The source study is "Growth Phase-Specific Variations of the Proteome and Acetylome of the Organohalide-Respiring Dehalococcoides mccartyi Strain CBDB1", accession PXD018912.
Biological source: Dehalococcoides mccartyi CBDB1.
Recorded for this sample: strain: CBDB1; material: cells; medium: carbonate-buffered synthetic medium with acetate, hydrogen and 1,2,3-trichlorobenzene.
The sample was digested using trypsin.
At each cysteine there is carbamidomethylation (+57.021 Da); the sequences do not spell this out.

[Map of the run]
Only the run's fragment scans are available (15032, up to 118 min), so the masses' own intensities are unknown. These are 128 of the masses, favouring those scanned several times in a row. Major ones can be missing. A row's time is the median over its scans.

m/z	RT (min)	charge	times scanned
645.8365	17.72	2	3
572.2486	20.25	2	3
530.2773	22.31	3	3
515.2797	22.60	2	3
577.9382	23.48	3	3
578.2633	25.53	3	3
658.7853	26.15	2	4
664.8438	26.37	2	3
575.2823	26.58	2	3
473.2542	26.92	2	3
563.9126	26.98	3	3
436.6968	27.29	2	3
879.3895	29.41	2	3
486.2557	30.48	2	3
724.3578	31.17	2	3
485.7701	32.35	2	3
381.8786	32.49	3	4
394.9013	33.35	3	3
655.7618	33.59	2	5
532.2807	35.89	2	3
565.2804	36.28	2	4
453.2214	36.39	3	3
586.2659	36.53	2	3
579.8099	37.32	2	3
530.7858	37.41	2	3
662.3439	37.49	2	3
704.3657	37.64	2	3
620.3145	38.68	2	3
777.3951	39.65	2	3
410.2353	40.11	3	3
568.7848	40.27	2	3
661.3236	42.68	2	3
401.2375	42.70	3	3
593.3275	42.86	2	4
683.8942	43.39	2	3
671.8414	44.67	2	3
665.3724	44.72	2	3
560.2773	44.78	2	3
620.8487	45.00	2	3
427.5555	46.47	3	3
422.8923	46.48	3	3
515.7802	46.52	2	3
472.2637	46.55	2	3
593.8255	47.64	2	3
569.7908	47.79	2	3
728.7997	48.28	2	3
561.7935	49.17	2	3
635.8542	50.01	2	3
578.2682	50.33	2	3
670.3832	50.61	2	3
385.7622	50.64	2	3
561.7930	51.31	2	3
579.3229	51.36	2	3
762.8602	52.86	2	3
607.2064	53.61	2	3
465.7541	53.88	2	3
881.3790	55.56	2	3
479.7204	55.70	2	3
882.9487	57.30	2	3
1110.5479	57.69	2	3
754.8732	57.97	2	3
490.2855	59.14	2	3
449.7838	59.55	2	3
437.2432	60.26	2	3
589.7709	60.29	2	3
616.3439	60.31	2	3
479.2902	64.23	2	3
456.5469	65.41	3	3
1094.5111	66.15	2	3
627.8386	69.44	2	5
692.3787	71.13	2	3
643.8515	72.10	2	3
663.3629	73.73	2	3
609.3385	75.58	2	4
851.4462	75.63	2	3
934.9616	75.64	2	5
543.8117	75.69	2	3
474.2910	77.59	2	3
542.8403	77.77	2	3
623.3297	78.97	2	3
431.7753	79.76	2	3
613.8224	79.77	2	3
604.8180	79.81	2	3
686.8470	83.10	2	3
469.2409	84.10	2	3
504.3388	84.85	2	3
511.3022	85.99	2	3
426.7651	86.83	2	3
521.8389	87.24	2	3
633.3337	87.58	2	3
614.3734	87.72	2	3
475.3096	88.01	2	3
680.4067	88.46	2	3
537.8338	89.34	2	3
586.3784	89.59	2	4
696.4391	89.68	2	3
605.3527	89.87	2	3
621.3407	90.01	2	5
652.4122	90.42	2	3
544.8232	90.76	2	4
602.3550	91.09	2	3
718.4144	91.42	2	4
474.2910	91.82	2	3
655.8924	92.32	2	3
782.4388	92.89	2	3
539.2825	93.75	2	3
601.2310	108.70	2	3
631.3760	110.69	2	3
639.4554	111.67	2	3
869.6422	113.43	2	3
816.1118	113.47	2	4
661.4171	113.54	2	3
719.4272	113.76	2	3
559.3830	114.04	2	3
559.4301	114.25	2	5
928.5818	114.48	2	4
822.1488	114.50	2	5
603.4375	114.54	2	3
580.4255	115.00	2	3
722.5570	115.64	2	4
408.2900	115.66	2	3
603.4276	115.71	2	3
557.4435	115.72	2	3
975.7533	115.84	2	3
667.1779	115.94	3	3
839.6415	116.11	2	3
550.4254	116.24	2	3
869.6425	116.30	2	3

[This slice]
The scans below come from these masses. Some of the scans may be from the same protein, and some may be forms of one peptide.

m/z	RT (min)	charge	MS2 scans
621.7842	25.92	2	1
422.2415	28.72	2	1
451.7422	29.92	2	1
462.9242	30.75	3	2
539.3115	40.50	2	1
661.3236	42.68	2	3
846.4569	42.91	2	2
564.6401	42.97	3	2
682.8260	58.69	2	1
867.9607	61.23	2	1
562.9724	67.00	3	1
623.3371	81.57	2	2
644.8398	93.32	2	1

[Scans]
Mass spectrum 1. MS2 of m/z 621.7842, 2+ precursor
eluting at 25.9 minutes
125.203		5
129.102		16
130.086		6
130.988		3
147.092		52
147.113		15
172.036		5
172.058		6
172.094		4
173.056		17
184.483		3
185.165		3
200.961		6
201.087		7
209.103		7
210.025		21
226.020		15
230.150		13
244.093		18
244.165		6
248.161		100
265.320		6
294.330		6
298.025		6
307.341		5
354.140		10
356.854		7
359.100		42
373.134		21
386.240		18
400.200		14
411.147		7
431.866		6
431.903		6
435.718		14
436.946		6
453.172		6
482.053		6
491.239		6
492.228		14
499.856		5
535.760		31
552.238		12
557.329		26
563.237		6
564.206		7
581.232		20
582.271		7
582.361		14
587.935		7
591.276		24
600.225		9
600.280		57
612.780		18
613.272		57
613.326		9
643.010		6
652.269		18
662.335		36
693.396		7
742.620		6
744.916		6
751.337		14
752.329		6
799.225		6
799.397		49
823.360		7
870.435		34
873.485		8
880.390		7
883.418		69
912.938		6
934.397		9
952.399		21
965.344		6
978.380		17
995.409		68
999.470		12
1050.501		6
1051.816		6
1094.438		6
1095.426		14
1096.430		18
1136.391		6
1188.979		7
Interpretation: [+43.0058]-EAEAHAVEDTK (90%)
Source protein: Chaperone protein DnaK (dnaK, Q3ZYV1)
Identified fragments: y(1)-18 = 129.102, y(1)-17 = 130.086, y(1) = 147.113, b(1) = 173.056, AE internal = 201.087, AH internal = 209.103, y(2)-18 = 230.150, b(2) = 244.093, y(2) = 248.161, b(3) = 373.134, y(7)^2 = 400.200, y(8)^2 = 435.718, y(9)-18^2 = 491.239, y(4) = 492.228, y(10)^2 = 535.760, b(5) = 581.232, parent-18^2 = 612.780, parent-17^2 = 613.272, b(6) = 652.269, y(6) = 662.335, b(7) = 751.337, y(7) = 799.397, y(8) = 870.435, b(8) = 880.390, b(9) = 995.409, y(9) = 999.470

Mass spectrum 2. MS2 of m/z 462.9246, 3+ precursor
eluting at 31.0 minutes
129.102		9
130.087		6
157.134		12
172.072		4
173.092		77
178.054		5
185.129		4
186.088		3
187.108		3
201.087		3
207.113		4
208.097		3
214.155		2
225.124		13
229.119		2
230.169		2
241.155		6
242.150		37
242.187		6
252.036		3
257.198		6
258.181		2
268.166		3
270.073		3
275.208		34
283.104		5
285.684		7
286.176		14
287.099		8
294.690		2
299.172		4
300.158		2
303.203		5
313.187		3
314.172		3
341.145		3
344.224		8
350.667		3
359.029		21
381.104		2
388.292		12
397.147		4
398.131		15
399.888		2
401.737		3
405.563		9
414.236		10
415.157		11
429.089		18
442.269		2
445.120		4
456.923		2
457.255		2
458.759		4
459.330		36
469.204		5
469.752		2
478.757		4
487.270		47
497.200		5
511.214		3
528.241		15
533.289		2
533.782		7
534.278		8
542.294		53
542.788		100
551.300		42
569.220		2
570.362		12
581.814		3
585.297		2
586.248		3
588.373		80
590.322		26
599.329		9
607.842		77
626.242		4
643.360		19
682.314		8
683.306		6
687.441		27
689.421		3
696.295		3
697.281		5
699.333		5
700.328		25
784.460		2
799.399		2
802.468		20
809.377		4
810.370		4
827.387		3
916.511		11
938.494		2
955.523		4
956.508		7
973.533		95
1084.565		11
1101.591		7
Interpretation: TALQGNDVEAIKK (99%)
Source protein: Chaperone protein DnaK (dnaK, Q3ZYV1)
Identified fragments: y(1)-18 = 129.102, y(1)-17 = 130.087, AL-28 internal = 157.134, GN internal = 172.072, b(2) = 173.092, AL internal = 185.129, QG internal = 186.088, EA internal = 201.087, LQ-28 internal = 214.155, VE internal = 229.119, y(4)^2 = 230.169, LQ internal = 242.150, IK internal = 242.187, y(2)-18 = 257.198, a(3) = 258.181, b(3)-18 = 268.166, y(2) = 275.208, y(5)-18^2 = 285.684, b(3) = 286.176, GND internal = 287.099, y(5)^2 = 294.690, LQG internal = 299.172, VEA internal = 300.158, ALQ internal = 313.187, EAI internal = 314.172, y(6)^2 = 344.224, y(3) = 388.292, y(7)^2 = 401.737, y(11)^3 = 405.563, b(4) = 414.236, QGND internal = 415.157, EAIK internal = 442.269, parent-18^3 = 456.923, parent-18^3 iso1 = 457.255, y(8)^2 = 458.759, y(4) = 459.330, y(9)-17^2 = 478.757, y(9)^2 = 487.270, y(10)-18^2 = 542.294, y(10)-17^2 = 542.788, y(10)^2 = 551.300, y(5)-18 = 570.362, b(6) = 585.297, y(5) = 588.373, y(11)-17^2 = 599.329, y(11)^2 = 607.842, y(12)^2 = 643.360, b(7)-18 = 682.314, b(7)-17 = 683.306, y(6) = 687.441, b(7) = 700.328, y(7)-18 = 784.460, b(8) = 799.399, y(7) = 802.468, y(8) = 916.511, y(9)-18 = 955.523, y(9)-17 = 956.508, y(9) = 973.533, y(10)-17 = 1084.565, y(10) = 1101.591

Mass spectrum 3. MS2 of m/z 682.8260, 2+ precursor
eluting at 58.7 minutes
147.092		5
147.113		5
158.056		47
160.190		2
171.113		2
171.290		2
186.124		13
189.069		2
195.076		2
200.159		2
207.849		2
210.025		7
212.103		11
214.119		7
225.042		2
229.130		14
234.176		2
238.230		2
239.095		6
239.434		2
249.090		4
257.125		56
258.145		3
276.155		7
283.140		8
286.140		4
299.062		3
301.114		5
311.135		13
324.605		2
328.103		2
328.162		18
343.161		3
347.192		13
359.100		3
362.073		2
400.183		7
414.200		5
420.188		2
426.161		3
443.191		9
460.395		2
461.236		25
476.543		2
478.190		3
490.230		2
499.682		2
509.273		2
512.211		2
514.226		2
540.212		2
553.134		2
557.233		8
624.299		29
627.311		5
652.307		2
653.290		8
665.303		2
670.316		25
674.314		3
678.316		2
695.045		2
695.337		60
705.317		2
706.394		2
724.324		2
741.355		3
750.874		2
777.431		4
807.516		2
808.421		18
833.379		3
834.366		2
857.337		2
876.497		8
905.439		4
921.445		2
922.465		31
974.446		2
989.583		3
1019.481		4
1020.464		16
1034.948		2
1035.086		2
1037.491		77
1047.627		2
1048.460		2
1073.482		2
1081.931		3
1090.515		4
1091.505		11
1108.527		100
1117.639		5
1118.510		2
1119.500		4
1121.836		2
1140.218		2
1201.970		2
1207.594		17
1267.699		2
Interpretation: [+43.0058]-NVADNLAYNAEK (80%); something else (20%)
Source protein: Chaperone protein DnaK (dnaK, Q3ZYV1), if the peptide is right
Identified fragments: y(1) = 147.113, b(1) = 158.056, VA internal = 171.113, a(2) = 229.130, b(2) = 257.125, y(2)-18 = 258.145, y(2) = 276.155, VAD internal = 286.140, ADN internal = 301.114, b(3)-17 = 311.135, b(3) = 328.162, DNL internal = 343.161, y(3) = 347.192, VADN internal = 400.183, ADNL internal = 414.200, AYNA internal = 420.188, b(4)-17 = 426.161, b(4) = 443.191, y(4) = 461.236, YNAE internal = 478.190, b(5) = 557.233, y(5) = 624.299, b(6)-18 = 652.307, b(6)-17 = 653.290, b(6) = 670.316, parent-17^2 = 674.314, y(6)-17 = 678.316, y(6) = 695.337, b(7)-17 = 724.324, b(7) = 741.355, y(7) = 808.421, y(8)-17 = 905.439, y(8) = 922.465, y(9)-18 = 1019.481, y(9)-17 = 1020.464, y(9) = 1037.491, y(10)-18 = 1090.515, y(10)-17 = 1091.505, y(10) = 1108.527, y(11) = 1207.594

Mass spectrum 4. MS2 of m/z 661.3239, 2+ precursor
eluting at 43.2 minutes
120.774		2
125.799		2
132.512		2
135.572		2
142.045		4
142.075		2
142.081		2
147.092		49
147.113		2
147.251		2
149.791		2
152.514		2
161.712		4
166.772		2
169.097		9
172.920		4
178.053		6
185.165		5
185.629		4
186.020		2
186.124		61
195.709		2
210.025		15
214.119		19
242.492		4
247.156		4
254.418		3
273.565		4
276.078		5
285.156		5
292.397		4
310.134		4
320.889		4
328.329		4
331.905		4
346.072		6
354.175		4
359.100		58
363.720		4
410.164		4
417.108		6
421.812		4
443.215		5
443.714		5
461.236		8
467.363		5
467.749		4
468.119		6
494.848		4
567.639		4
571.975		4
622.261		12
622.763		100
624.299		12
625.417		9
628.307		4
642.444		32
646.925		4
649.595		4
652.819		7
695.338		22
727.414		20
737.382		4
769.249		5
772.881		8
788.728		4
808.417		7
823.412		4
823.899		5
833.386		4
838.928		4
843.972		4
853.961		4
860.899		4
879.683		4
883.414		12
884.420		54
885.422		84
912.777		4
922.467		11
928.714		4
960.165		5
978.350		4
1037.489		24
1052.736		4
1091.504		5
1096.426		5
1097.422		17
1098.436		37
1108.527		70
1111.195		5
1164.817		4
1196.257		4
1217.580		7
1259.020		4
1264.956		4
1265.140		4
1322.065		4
Interpretation: NVADNLAYNAEK (99%)
Source protein: Chaperone protein DnaK (dnaK, Q3ZYV1)
Identified fragments: y(1) = 147.113, a(2) = 186.124, b(2) = 214.119, b(3) = 285.156, y(4) = 461.236, y(5) = 624.299, y(6) = 695.338, y(7) = 808.417, y(8) = 922.467, y(9) = 1037.489, y(10)-17 = 1091.504, y(10) = 1108.527

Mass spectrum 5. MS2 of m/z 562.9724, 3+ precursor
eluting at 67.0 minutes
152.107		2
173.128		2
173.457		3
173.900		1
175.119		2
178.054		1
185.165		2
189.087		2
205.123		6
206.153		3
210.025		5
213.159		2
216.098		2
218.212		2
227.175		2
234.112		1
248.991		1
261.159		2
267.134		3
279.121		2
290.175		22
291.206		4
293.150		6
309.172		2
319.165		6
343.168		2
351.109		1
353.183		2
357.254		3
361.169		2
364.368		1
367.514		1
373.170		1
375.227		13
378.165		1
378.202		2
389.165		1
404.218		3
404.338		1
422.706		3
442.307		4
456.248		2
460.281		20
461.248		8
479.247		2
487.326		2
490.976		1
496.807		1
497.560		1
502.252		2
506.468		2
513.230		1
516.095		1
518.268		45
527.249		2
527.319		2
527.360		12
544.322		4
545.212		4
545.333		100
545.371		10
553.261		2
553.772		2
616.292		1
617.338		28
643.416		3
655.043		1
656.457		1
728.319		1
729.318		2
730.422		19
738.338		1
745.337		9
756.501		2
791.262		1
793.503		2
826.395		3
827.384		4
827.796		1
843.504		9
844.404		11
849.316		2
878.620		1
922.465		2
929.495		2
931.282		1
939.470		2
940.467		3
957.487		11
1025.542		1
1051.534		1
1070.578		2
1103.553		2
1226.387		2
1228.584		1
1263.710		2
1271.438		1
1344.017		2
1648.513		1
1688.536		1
Interpretation: TSAEINEVILVGGQTR (90%); TASEINEVILVGGQTR (5%)
The evidence is split between these peptides.
Source protein: Chaperone protein DnaK (dnaK, Q3ZYV1)
Identified fragments (best match): y(1) = 175.119, b(2) = 189.087, y(6)^2 = 309.172, a(4) = 361.169, b(4) = 389.165, INEV internal = 456.248, y(4) = 461.248, b(5) = 502.252, y(5) = 518.268, b(6) = 616.292, y(6) = 617.338, b(7)-17 = 728.319, y(7) = 730.422, b(7) = 745.337, b(8)-18 = 826.395, b(8)-17 = 827.384, y(8) = 843.504, b(8) = 844.404, a(9) = 929.495, b(9)-18 = 939.470, b(9)-17 = 940.467, b(9) = 957.487, b(10) = 1070.578

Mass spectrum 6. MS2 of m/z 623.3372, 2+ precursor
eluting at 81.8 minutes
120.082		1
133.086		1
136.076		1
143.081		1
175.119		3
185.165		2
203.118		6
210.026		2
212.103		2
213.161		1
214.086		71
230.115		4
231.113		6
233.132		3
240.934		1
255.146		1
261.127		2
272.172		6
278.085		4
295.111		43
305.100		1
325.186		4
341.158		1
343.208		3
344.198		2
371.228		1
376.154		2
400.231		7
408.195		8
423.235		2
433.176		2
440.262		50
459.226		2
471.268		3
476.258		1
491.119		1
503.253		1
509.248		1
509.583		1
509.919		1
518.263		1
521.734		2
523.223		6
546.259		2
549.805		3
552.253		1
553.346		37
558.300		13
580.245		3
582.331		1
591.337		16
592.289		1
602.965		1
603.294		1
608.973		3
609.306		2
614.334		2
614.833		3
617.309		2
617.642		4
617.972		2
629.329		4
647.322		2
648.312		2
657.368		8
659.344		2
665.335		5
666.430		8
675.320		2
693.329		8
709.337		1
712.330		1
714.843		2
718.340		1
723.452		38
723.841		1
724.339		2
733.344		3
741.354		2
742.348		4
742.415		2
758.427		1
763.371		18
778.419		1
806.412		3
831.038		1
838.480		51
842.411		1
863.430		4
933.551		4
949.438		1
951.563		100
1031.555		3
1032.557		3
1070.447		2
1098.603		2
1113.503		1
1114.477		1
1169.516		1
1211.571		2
Interpretation: FM[+15.9949]LDGILPAPR (99%)
Source protein: Chaperone protein DnaK (dnaK, Q3ZYV1)
Identified fragments: immonium F = 120.082, y(1) = 175.119, b(2)-64 = 231.113, M[+15.9949]L-28 internal = 233.132, y(2)-17 = 255.146, M[+15.9949]L internal = 261.127, y(2) = 272.172, b(2) = 295.111, y(3) = 343.208, b(3)-64 = 344.198, M[+15.9949]LD internal = 376.154, b(3) = 408.195, y(4)-17 = 423.235, M[+15.9949]LDG internal = 433.176, y(4) = 440.262, b(4)-64 = 459.226, b(4) = 523.223, y(10)^2 = 549.805, a(5) = 552.253, y(5) = 553.346, b(5) = 580.245, parent-64^2 = 591.337, parent-18^2 = 614.334, parent-18^2 iso1 = 614.833, b(6)-64 = 629.329, a(6) = 665.335, y(6) = 666.430, b(6)-18 = 675.320, b(6) = 693.329, y(7) = 723.452, b(7)-64 = 742.415, a(7) = 778.419, b(7) = 806.412, y(8) = 838.480, y(9)-18 = 933.551, y(9) = 951.563, y(10) = 1098.603

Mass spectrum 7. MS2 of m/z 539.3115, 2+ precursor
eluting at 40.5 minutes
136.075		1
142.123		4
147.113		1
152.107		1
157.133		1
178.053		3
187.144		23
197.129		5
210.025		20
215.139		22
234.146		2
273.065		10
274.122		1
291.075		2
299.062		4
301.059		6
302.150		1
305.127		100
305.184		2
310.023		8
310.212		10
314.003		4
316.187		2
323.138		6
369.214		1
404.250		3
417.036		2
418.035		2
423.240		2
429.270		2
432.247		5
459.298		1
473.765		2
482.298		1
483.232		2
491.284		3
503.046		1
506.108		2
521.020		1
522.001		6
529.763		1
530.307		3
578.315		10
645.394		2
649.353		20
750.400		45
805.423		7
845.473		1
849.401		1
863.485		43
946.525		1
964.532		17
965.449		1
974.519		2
Interpretation: ITITASSGLSK (99%)
Source protein: Chaperone protein DnaK (dnaK, Q3ZYV1)
Identified fragments: y(1) = 147.113, a(2) = 187.144, b(2)-18 = 197.129, b(2) = 215.139, y(2) = 234.146, b(3)-18 = 310.212, TIT internal = 316.187, y(4) = 404.250, y(9)-18^2 = 423.240, b(4) = 429.270, y(9)^2 = 432.247, y(10)-18^2 = 473.765, b(5)-18 = 482.298, y(5) = 491.284, parent-18^2 = 530.307, y(6) = 578.315, y(7) = 649.353, y(8) = 750.400, y(9)-18 = 845.473, y(9) = 863.485, y(10)-18 = 946.525, y(10) = 964.532

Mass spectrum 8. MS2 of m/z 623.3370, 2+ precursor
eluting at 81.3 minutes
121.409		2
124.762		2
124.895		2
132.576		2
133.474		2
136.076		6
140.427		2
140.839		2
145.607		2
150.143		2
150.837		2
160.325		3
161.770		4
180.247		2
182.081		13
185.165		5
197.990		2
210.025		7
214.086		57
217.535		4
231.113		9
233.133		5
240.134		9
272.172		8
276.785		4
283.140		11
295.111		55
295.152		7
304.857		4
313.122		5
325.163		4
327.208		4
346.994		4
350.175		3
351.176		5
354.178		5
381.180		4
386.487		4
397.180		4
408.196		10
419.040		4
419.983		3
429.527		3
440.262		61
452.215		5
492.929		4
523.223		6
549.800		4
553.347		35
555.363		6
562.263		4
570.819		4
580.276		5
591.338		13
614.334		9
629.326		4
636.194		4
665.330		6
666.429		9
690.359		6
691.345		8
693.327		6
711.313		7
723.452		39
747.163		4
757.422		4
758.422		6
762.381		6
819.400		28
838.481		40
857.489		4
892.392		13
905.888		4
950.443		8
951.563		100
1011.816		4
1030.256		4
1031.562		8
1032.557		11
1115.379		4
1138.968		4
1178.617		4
The same precursor as scan 6. Shared peaks include scan 6's y(2), y(4), y(5), y(6), y(7), y(8), y(9) and y(10)^2.
Interpretation: FM[+15.9949]LDGILPAPR (99%)
Source protein: Chaperone protein DnaK (dnaK, Q3ZYV1)
Identified fragments: b(2)-64 = 231.113, y(2) = 272.172, b(2) = 295.111, b(3) = 408.196, y(4) = 440.262, b(4) = 523.223, y(10)^2 = 549.800, y(5) = 553.347, parent-64^2 = 591.338, parent-18^2 = 614.334, b(6)-64 = 629.326, a(6) = 665.330, y(6) = 666.429, b(6) = 693.327, y(7) = 723.452, y(8) = 838.481, y(9) = 951.563

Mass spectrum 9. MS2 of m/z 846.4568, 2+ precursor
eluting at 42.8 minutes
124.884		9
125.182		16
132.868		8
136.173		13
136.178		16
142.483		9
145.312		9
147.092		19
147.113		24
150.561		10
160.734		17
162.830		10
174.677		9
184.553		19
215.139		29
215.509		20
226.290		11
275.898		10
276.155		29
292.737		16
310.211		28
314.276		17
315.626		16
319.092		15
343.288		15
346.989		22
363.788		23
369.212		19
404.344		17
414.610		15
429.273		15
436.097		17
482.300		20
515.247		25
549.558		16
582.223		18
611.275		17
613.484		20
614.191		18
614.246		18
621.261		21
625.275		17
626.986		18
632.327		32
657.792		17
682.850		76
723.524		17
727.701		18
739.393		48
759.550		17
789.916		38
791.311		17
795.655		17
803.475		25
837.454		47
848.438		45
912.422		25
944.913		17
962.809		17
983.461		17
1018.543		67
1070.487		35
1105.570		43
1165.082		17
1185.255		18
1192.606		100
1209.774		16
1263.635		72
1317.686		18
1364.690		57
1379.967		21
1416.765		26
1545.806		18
Against scan 7, the neutral mass is about 614.29 Da heavier. Recurring here: scan 7's b(2), b(4) and y(1). Moved by the same mass: scan 7's y(2) to 848.438 (y(7) here), y(4) to 1018.543 (y(9) here), y(5) to 1105.570 (y(10) here), y(6) to 1192.606 (y(11) here), y(7) to 1263.635 (y(12) here).
Interpretation: ITITASSGLSKEEVEK (99%)
Source protein: Chaperone protein DnaK (dnaK, Q3ZYV1)
Identified fragments: y(1) = 147.113, b(2) = 215.139, y(2) = 276.155, b(3)-18 = 310.211, b(4) = 429.273, b(5)-18 = 482.300, y(12)^2 = 632.327, y(13)^2 = 682.850, y(14)^2 = 739.393, y(15)^2 = 789.916, parent-18^2 = 837.454, y(7) = 848.438, y(9) = 1018.543, y(10) = 1105.570, y(11) = 1192.606, y(12) = 1263.635, b(13) = 1317.686, y(13) = 1364.690, b(14) = 1416.765, b(15) = 1545.806

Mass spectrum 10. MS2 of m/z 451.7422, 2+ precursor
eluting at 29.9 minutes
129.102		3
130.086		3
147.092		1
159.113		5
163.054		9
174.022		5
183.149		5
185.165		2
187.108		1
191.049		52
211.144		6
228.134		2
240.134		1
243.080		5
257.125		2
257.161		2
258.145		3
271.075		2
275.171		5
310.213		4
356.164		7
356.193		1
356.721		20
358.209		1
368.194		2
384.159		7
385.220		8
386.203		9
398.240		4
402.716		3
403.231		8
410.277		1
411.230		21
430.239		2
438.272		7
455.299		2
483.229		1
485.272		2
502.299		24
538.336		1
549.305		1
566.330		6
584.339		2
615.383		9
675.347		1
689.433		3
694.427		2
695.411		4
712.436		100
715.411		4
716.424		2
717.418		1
Interpretation: [+43.0058]-M[+15.9949]PLVQQK (90%)
Source protein: Chaperone protein DnaK (dnaK, Q3ZYV1)
Identified fragments: y(1)-18 = 129.102, y(1)-17 = 130.086, a(1) = 163.054, PL-28 internal = 183.149, b(1) = 191.049, PL internal = 211.144, VQ internal = 228.134, QQ internal = 257.125, y(2)-18 = 257.161, y(2)-17 = 258.145, y(2) = 275.171, PLV internal = 310.213, VQQ internal = 356.193, y(6)^2 = 356.721, y(3)-18 = 385.220, y(3)-17 = 386.203, y(3) = 403.231, PLVQ internal = 438.272, y(4)-17 = 485.272, y(4) = 502.299, PLVQQ internal = 566.330, y(5) = 615.383, y(6)-17 = 695.411, y(6) = 712.436

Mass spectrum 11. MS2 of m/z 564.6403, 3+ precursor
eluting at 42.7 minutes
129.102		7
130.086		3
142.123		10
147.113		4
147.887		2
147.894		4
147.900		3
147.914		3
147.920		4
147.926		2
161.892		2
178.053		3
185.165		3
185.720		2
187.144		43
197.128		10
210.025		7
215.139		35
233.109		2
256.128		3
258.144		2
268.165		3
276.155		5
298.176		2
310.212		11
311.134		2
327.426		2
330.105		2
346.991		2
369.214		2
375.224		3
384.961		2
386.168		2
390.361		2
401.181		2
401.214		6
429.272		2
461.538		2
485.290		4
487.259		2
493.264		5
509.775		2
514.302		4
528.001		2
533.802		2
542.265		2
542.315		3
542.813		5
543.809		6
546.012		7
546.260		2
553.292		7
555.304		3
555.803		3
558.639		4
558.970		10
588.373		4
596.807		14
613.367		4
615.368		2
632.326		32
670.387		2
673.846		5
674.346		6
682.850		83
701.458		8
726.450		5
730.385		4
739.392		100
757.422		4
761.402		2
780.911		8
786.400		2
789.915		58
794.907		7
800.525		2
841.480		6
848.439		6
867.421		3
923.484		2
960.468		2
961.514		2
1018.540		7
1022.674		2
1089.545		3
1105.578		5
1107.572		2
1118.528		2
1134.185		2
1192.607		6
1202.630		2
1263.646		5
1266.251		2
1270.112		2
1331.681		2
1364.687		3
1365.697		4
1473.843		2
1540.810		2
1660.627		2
Same neutral mass as scan 9, in a different charge state and at about the same time. The peaks in common include scan 9's y(10), y(11), y(12), y(12)^2, y(13), y(13)^2, y(14)^2 and y(15)^2.
Interpretation: ITITASSGLSKEEVEK (99%)
Source protein: Chaperone protein DnaK (dnaK, Q3ZYV1)
Identified fragments: y(1)-18 = 129.102, y(1)-17 = 130.086, y(1) = 147.113, a(2) = 187.144, b(2)-18 = 197.128, b(2) = 215.139, y(2)-18 = 258.144, y(2) = 276.155, b(3)-18 = 310.212, y(3) = 375.224, b(4) = 429.272, y(14)^3 = 493.264, y(9)^2 = 509.775, y(10)^2 = 553.292, parent-18^3 = 558.639, parent-17^3 = 558.970, y(11)^2 = 596.807, y(12)^2 = 632.326, y(13)-18^2 = 673.846, y(13)-18^2 iso1 = 674.346, y(13)^2 = 682.850, y(14)-18^2 = 730.385, y(14)^2 = 739.392, y(6) = 761.402, y(15)-18^2 = 780.911, y(15)^2 = 789.915, y(7) = 848.439, y(8) = 961.514, y(9) = 1018.540, y(10) = 1105.578, y(11) = 1192.607, y(12) = 1263.646, y(13) = 1364.687, y(13) iso1 = 1365.697

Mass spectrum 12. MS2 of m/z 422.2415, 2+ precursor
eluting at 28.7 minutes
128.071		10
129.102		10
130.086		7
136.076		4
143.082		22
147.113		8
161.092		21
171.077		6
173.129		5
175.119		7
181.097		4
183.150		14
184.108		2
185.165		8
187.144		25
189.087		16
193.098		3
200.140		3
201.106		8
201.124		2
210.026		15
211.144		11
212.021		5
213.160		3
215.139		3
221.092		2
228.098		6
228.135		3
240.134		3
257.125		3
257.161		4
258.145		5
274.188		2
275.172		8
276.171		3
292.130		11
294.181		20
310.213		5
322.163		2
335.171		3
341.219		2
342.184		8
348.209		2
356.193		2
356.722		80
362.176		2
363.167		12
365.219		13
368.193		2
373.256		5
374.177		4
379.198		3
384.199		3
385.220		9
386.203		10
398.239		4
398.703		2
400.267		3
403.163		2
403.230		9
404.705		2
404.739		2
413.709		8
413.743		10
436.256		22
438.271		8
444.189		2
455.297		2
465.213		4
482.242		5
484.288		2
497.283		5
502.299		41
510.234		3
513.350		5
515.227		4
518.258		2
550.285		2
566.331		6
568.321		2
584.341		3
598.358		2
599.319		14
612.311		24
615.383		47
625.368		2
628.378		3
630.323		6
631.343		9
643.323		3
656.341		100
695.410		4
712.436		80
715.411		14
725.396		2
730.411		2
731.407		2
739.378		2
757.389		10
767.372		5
Relative to scan 10, the neutral mass is about 59.00 Da lighter. The peaks in common include scan 10's y(2), y(3), y(4), y(5), y(6) and y(6)^2.
Interpretation: MPLVQQK (99%)
Source protein: Chaperone protein DnaK (dnaK, Q3ZYV1)
Identified fragments: y(1)-18 = 129.102, y(1)-17 = 130.086, y(1) = 147.113, a(2) = 201.106, y(2)-18 = 257.161, y(2)-17 = 258.145, y(2) = 275.172, PLV internal = 310.213, LVQ internal = 341.219, b(3) = 342.184, y(6)-17^2 = 348.209, VQQ internal = 356.193, y(6)^2 = 356.722, y(3)-18 = 385.220, y(3)-17 = 386.203, y(3) = 403.230, PLVQ internal = 438.271, y(4)-18 = 484.288, y(4) = 502.299, PLVQQ internal = 566.331, y(5)-17 = 598.358, y(5) = 615.383, y(6)-17 = 695.410, y(6) = 712.436
Probable co-eluting peptide: STGYAAFK (2+, m/z 422.71): b(2) = 189.087, y(2) = 294.181, y(3) = 365.219, y(4) = 436.256, y(5) = 599.319, y(6) = 656.341, y(7) = 757.389

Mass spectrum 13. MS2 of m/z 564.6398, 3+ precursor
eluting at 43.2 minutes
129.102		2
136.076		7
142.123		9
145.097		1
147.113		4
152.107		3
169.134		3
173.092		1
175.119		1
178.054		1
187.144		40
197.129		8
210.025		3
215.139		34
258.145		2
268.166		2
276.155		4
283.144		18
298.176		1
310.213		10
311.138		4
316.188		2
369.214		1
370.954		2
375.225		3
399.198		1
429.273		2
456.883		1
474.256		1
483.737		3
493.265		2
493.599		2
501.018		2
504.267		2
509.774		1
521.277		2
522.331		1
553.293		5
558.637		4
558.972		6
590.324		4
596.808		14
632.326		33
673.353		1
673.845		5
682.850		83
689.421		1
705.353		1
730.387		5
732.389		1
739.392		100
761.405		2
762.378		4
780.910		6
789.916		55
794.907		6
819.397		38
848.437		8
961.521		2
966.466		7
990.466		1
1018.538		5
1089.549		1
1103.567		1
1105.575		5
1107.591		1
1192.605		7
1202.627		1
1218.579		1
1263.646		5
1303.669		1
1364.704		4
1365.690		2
Same neutral mass as scan 9, at another charge and at about the same time. Shared peaks include scan 9's y(10), y(11), y(12), y(12)^2, y(13), y(13)^2, y(14)^2 and y(15)^2.
Interpretation: ITITASSGLSKEEVEK (99%)
Source protein: Chaperone protein DnaK (dnaK, Q3ZYV1)
Identified fragments: y(1)-18 = 129.102, TA-28 internal = 145.097, y(1) = 147.113, TA internal = 173.092, a(2) = 187.144, b(2)-18 = 197.129, b(2) = 215.139, y(2)-18 = 258.145, y(2) = 276.155, TIT-18 internal = 298.176, b(3)-18 = 310.213, TIT internal = 316.188, y(3) = 375.225, b(4) = 429.273, y(14)^3 = 493.265, y(14)^3 iso1 = 493.599, y(4) = 504.267, y(9)^2 = 509.774, y(10)^2 = 553.293, parent-18^3 = 558.637, parent-18^3 iso1 = 558.972, y(11)^2 = 596.808, y(12)^2 = 632.326, y(13)-18^2 = 673.845, y(13)^2 = 682.850, y(14)-18^2 = 730.387, y(14)^2 = 739.392, y(6) = 761.405, y(15)-18^2 = 780.910, y(15)^2 = 789.916, y(7) = 848.437, y(8) = 961.521, y(9) = 1018.538, y(10) = 1105.575, y(11) = 1192.605, y(12) = 1263.646, y(13) = 1364.704

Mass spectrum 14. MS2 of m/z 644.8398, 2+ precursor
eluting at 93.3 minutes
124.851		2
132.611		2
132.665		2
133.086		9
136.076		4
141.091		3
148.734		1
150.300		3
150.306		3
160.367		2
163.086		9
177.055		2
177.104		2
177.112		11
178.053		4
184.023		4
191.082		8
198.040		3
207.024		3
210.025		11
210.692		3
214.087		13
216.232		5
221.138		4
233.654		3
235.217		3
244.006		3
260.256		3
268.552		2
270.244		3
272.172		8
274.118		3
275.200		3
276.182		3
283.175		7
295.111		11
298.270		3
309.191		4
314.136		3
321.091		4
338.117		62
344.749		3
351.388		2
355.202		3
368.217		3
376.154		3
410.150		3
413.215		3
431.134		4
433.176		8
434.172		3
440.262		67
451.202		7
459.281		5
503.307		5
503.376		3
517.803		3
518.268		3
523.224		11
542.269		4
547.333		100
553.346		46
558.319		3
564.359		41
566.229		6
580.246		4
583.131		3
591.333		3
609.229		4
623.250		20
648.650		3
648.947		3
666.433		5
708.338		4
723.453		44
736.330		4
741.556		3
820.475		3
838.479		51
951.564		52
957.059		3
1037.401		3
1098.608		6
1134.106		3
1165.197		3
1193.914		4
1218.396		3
Relative to scan 6, this peptide measures about 43.01 Da heavier. The peaks in common include that scan's y(2), y(4), y(5), y(6), y(7), y(8), y(9) and y(10). Shifted by that mass: that scan's b(2) to 338.117, b(3) to 451.202, b(4) to 566.229, b(5) to 623.250, b(6) to 736.330.
Interpretation: [+43.0058]-FM[+15.9949]LDGILPAPR (90%)
Source protein: Chaperone protein DnaK (dnaK, Q3ZYV1)
Identified fragments: a(1) = 163.086, b(1) = 191.082, y(2) = 272.172, b(2)-64 = 274.118, b(2) = 338.117, M[+15.9949]LD internal = 376.154, M[+15.9949]LDG internal = 433.176, y(4) = 440.262, b(3) = 451.202, y(5) = 553.346, b(4) = 566.229, b(5) = 623.250, y(6) = 666.433, a(6) = 708.338, y(7) = 723.453, b(6) = 736.330, y(8)-18 = 820.475, y(8) = 838.479, y(9) = 951.564, y(10) = 1098.608

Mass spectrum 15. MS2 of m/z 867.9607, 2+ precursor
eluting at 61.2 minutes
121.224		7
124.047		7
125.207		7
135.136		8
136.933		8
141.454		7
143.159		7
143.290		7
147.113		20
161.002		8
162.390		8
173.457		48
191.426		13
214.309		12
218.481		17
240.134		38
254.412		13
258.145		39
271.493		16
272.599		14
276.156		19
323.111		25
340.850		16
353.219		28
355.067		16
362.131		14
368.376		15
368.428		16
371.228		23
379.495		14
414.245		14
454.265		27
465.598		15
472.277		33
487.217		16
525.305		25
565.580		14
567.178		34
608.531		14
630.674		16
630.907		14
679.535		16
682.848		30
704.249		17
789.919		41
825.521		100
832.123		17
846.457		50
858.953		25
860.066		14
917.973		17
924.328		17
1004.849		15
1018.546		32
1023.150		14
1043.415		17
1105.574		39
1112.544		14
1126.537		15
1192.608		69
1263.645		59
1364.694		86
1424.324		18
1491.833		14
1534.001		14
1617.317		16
Compared with scan 11, the neutral mass is about 43.01 Da heavier. The peaks in common include that scan's y(2), y(9), y(10), y(11), y(12), y(13), y(13)^2 and y(15)^2. Moved by the same mass: scan 11's b(2) to 258.145, b(4) to 472.277.
Interpretation: [+43.0058]-ITITASSGLSKEEVEK (85%); something else (15%)
Source protein: Chaperone protein DnaK (dnaK, Q3ZYV1)
Identified fragments: y(1) = 147.113, b(2)-18 = 240.134, b(2) = 258.145, y(2) = 276.156, b(3)-18 = 353.219, b(3) = 371.228, b(4)-18 = 454.265, b(4) = 472.277, b(5)-18 = 525.305, y(13)^2 = 682.848, y(15)^2 = 789.919, parent-18^2 = 858.953, y(9) = 1018.546, y(10) = 1105.574, y(11) = 1192.608, y(12) = 1263.645, y(13) = 1364.694

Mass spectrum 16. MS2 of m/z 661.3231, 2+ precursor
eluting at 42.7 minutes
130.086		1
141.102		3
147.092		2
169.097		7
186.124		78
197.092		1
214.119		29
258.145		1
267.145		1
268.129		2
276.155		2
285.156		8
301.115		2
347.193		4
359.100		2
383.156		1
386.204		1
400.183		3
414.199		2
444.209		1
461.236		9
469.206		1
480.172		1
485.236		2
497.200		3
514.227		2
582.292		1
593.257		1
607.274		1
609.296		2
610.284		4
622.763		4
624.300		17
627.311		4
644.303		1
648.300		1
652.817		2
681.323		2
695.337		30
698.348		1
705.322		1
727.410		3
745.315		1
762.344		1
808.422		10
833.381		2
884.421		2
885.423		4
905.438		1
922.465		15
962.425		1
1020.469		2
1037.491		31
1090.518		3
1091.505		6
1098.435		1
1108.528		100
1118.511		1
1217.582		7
The same precursor as scan 4. The peaks in common include scan 4's b(3), y(4), y(5), y(6), y(7), y(8), y(9) and y(10).
Interpretation: NVADNLAYNAEK (99%)
Source protein: Chaperone protein DnaK (dnaK, Q3ZYV1)
Identified fragments: y(1)-17 = 130.086, a(2) = 186.124, b(2)-17 = 197.092, b(2) = 214.119, y(2)-18 = 258.145, b(3)-18 = 267.145, b(3)-17 = 268.129, y(2) = 276.155, b(3) = 285.156, ADN internal = 301.115, y(3) = 347.193, b(4)-17 = 383.156, b(4) = 400.183, ADNL internal = 414.199, y(4)-17 = 444.209, y(4) = 461.236, b(5)-17 = 497.200, b(5) = 514.227, y(5)-17 = 607.274, b(6)-18 = 609.296, b(6)-17 = 610.284, y(5) = 624.300, b(6) = 627.311, parent-17^2 = 652.817, b(7)-17 = 681.323, y(6) = 695.337, b(7) = 698.348, y(7) = 808.422, y(8)-17 = 905.438, y(8) = 922.465, y(9)-17 = 1020.469, y(9) = 1037.491, y(10)-18 = 1090.518, y(10)-17 = 1091.505, y(10) = 1108.528

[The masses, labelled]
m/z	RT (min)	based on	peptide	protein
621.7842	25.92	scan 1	[+43.0058]-EAEAHAVEDTK	dnaK
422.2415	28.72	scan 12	MPLVQQK	dnaK
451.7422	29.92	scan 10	[+43.0058]-M[+15.9949]PLVQQK	dnaK
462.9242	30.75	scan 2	TALQGNDVEAIKK	dnaK
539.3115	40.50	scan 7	ITITASSGLSK	dnaK
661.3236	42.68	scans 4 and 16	NVADNLAYNAEK	dnaK
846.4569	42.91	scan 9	ITITASSGLSKEEVEK	dnaK
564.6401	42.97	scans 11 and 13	ITITASSGLSKEEVEK	dnaK
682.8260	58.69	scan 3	[+43.0058]-NVADNLAYNAEK (uncertain)	dnaK, if the peptide is right
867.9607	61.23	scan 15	[+43.0058]-ITITASSGLSKEEVEK	dnaK
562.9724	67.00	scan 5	TSAEINEVILVGGQTR	dnaK
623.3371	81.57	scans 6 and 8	FM[+15.9949]LDGILPAPR	dnaK
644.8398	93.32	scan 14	[+43.0058]-FM[+15.9949]LDGILPAPR	dnaK

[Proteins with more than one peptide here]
- Scans 1, 2, 4, 5, 6, 7, 8, 9, 10, 11, 12, 13, 14, 15 and 16: 8 peptides of Chaperone protein DnaK (dnaK, Q3ZYV1). These scans cover residues 330-352, 457-467, 499-514, 518-528, 537-548 and 574-586 of its 636 residues. Scan 3 may belong here too.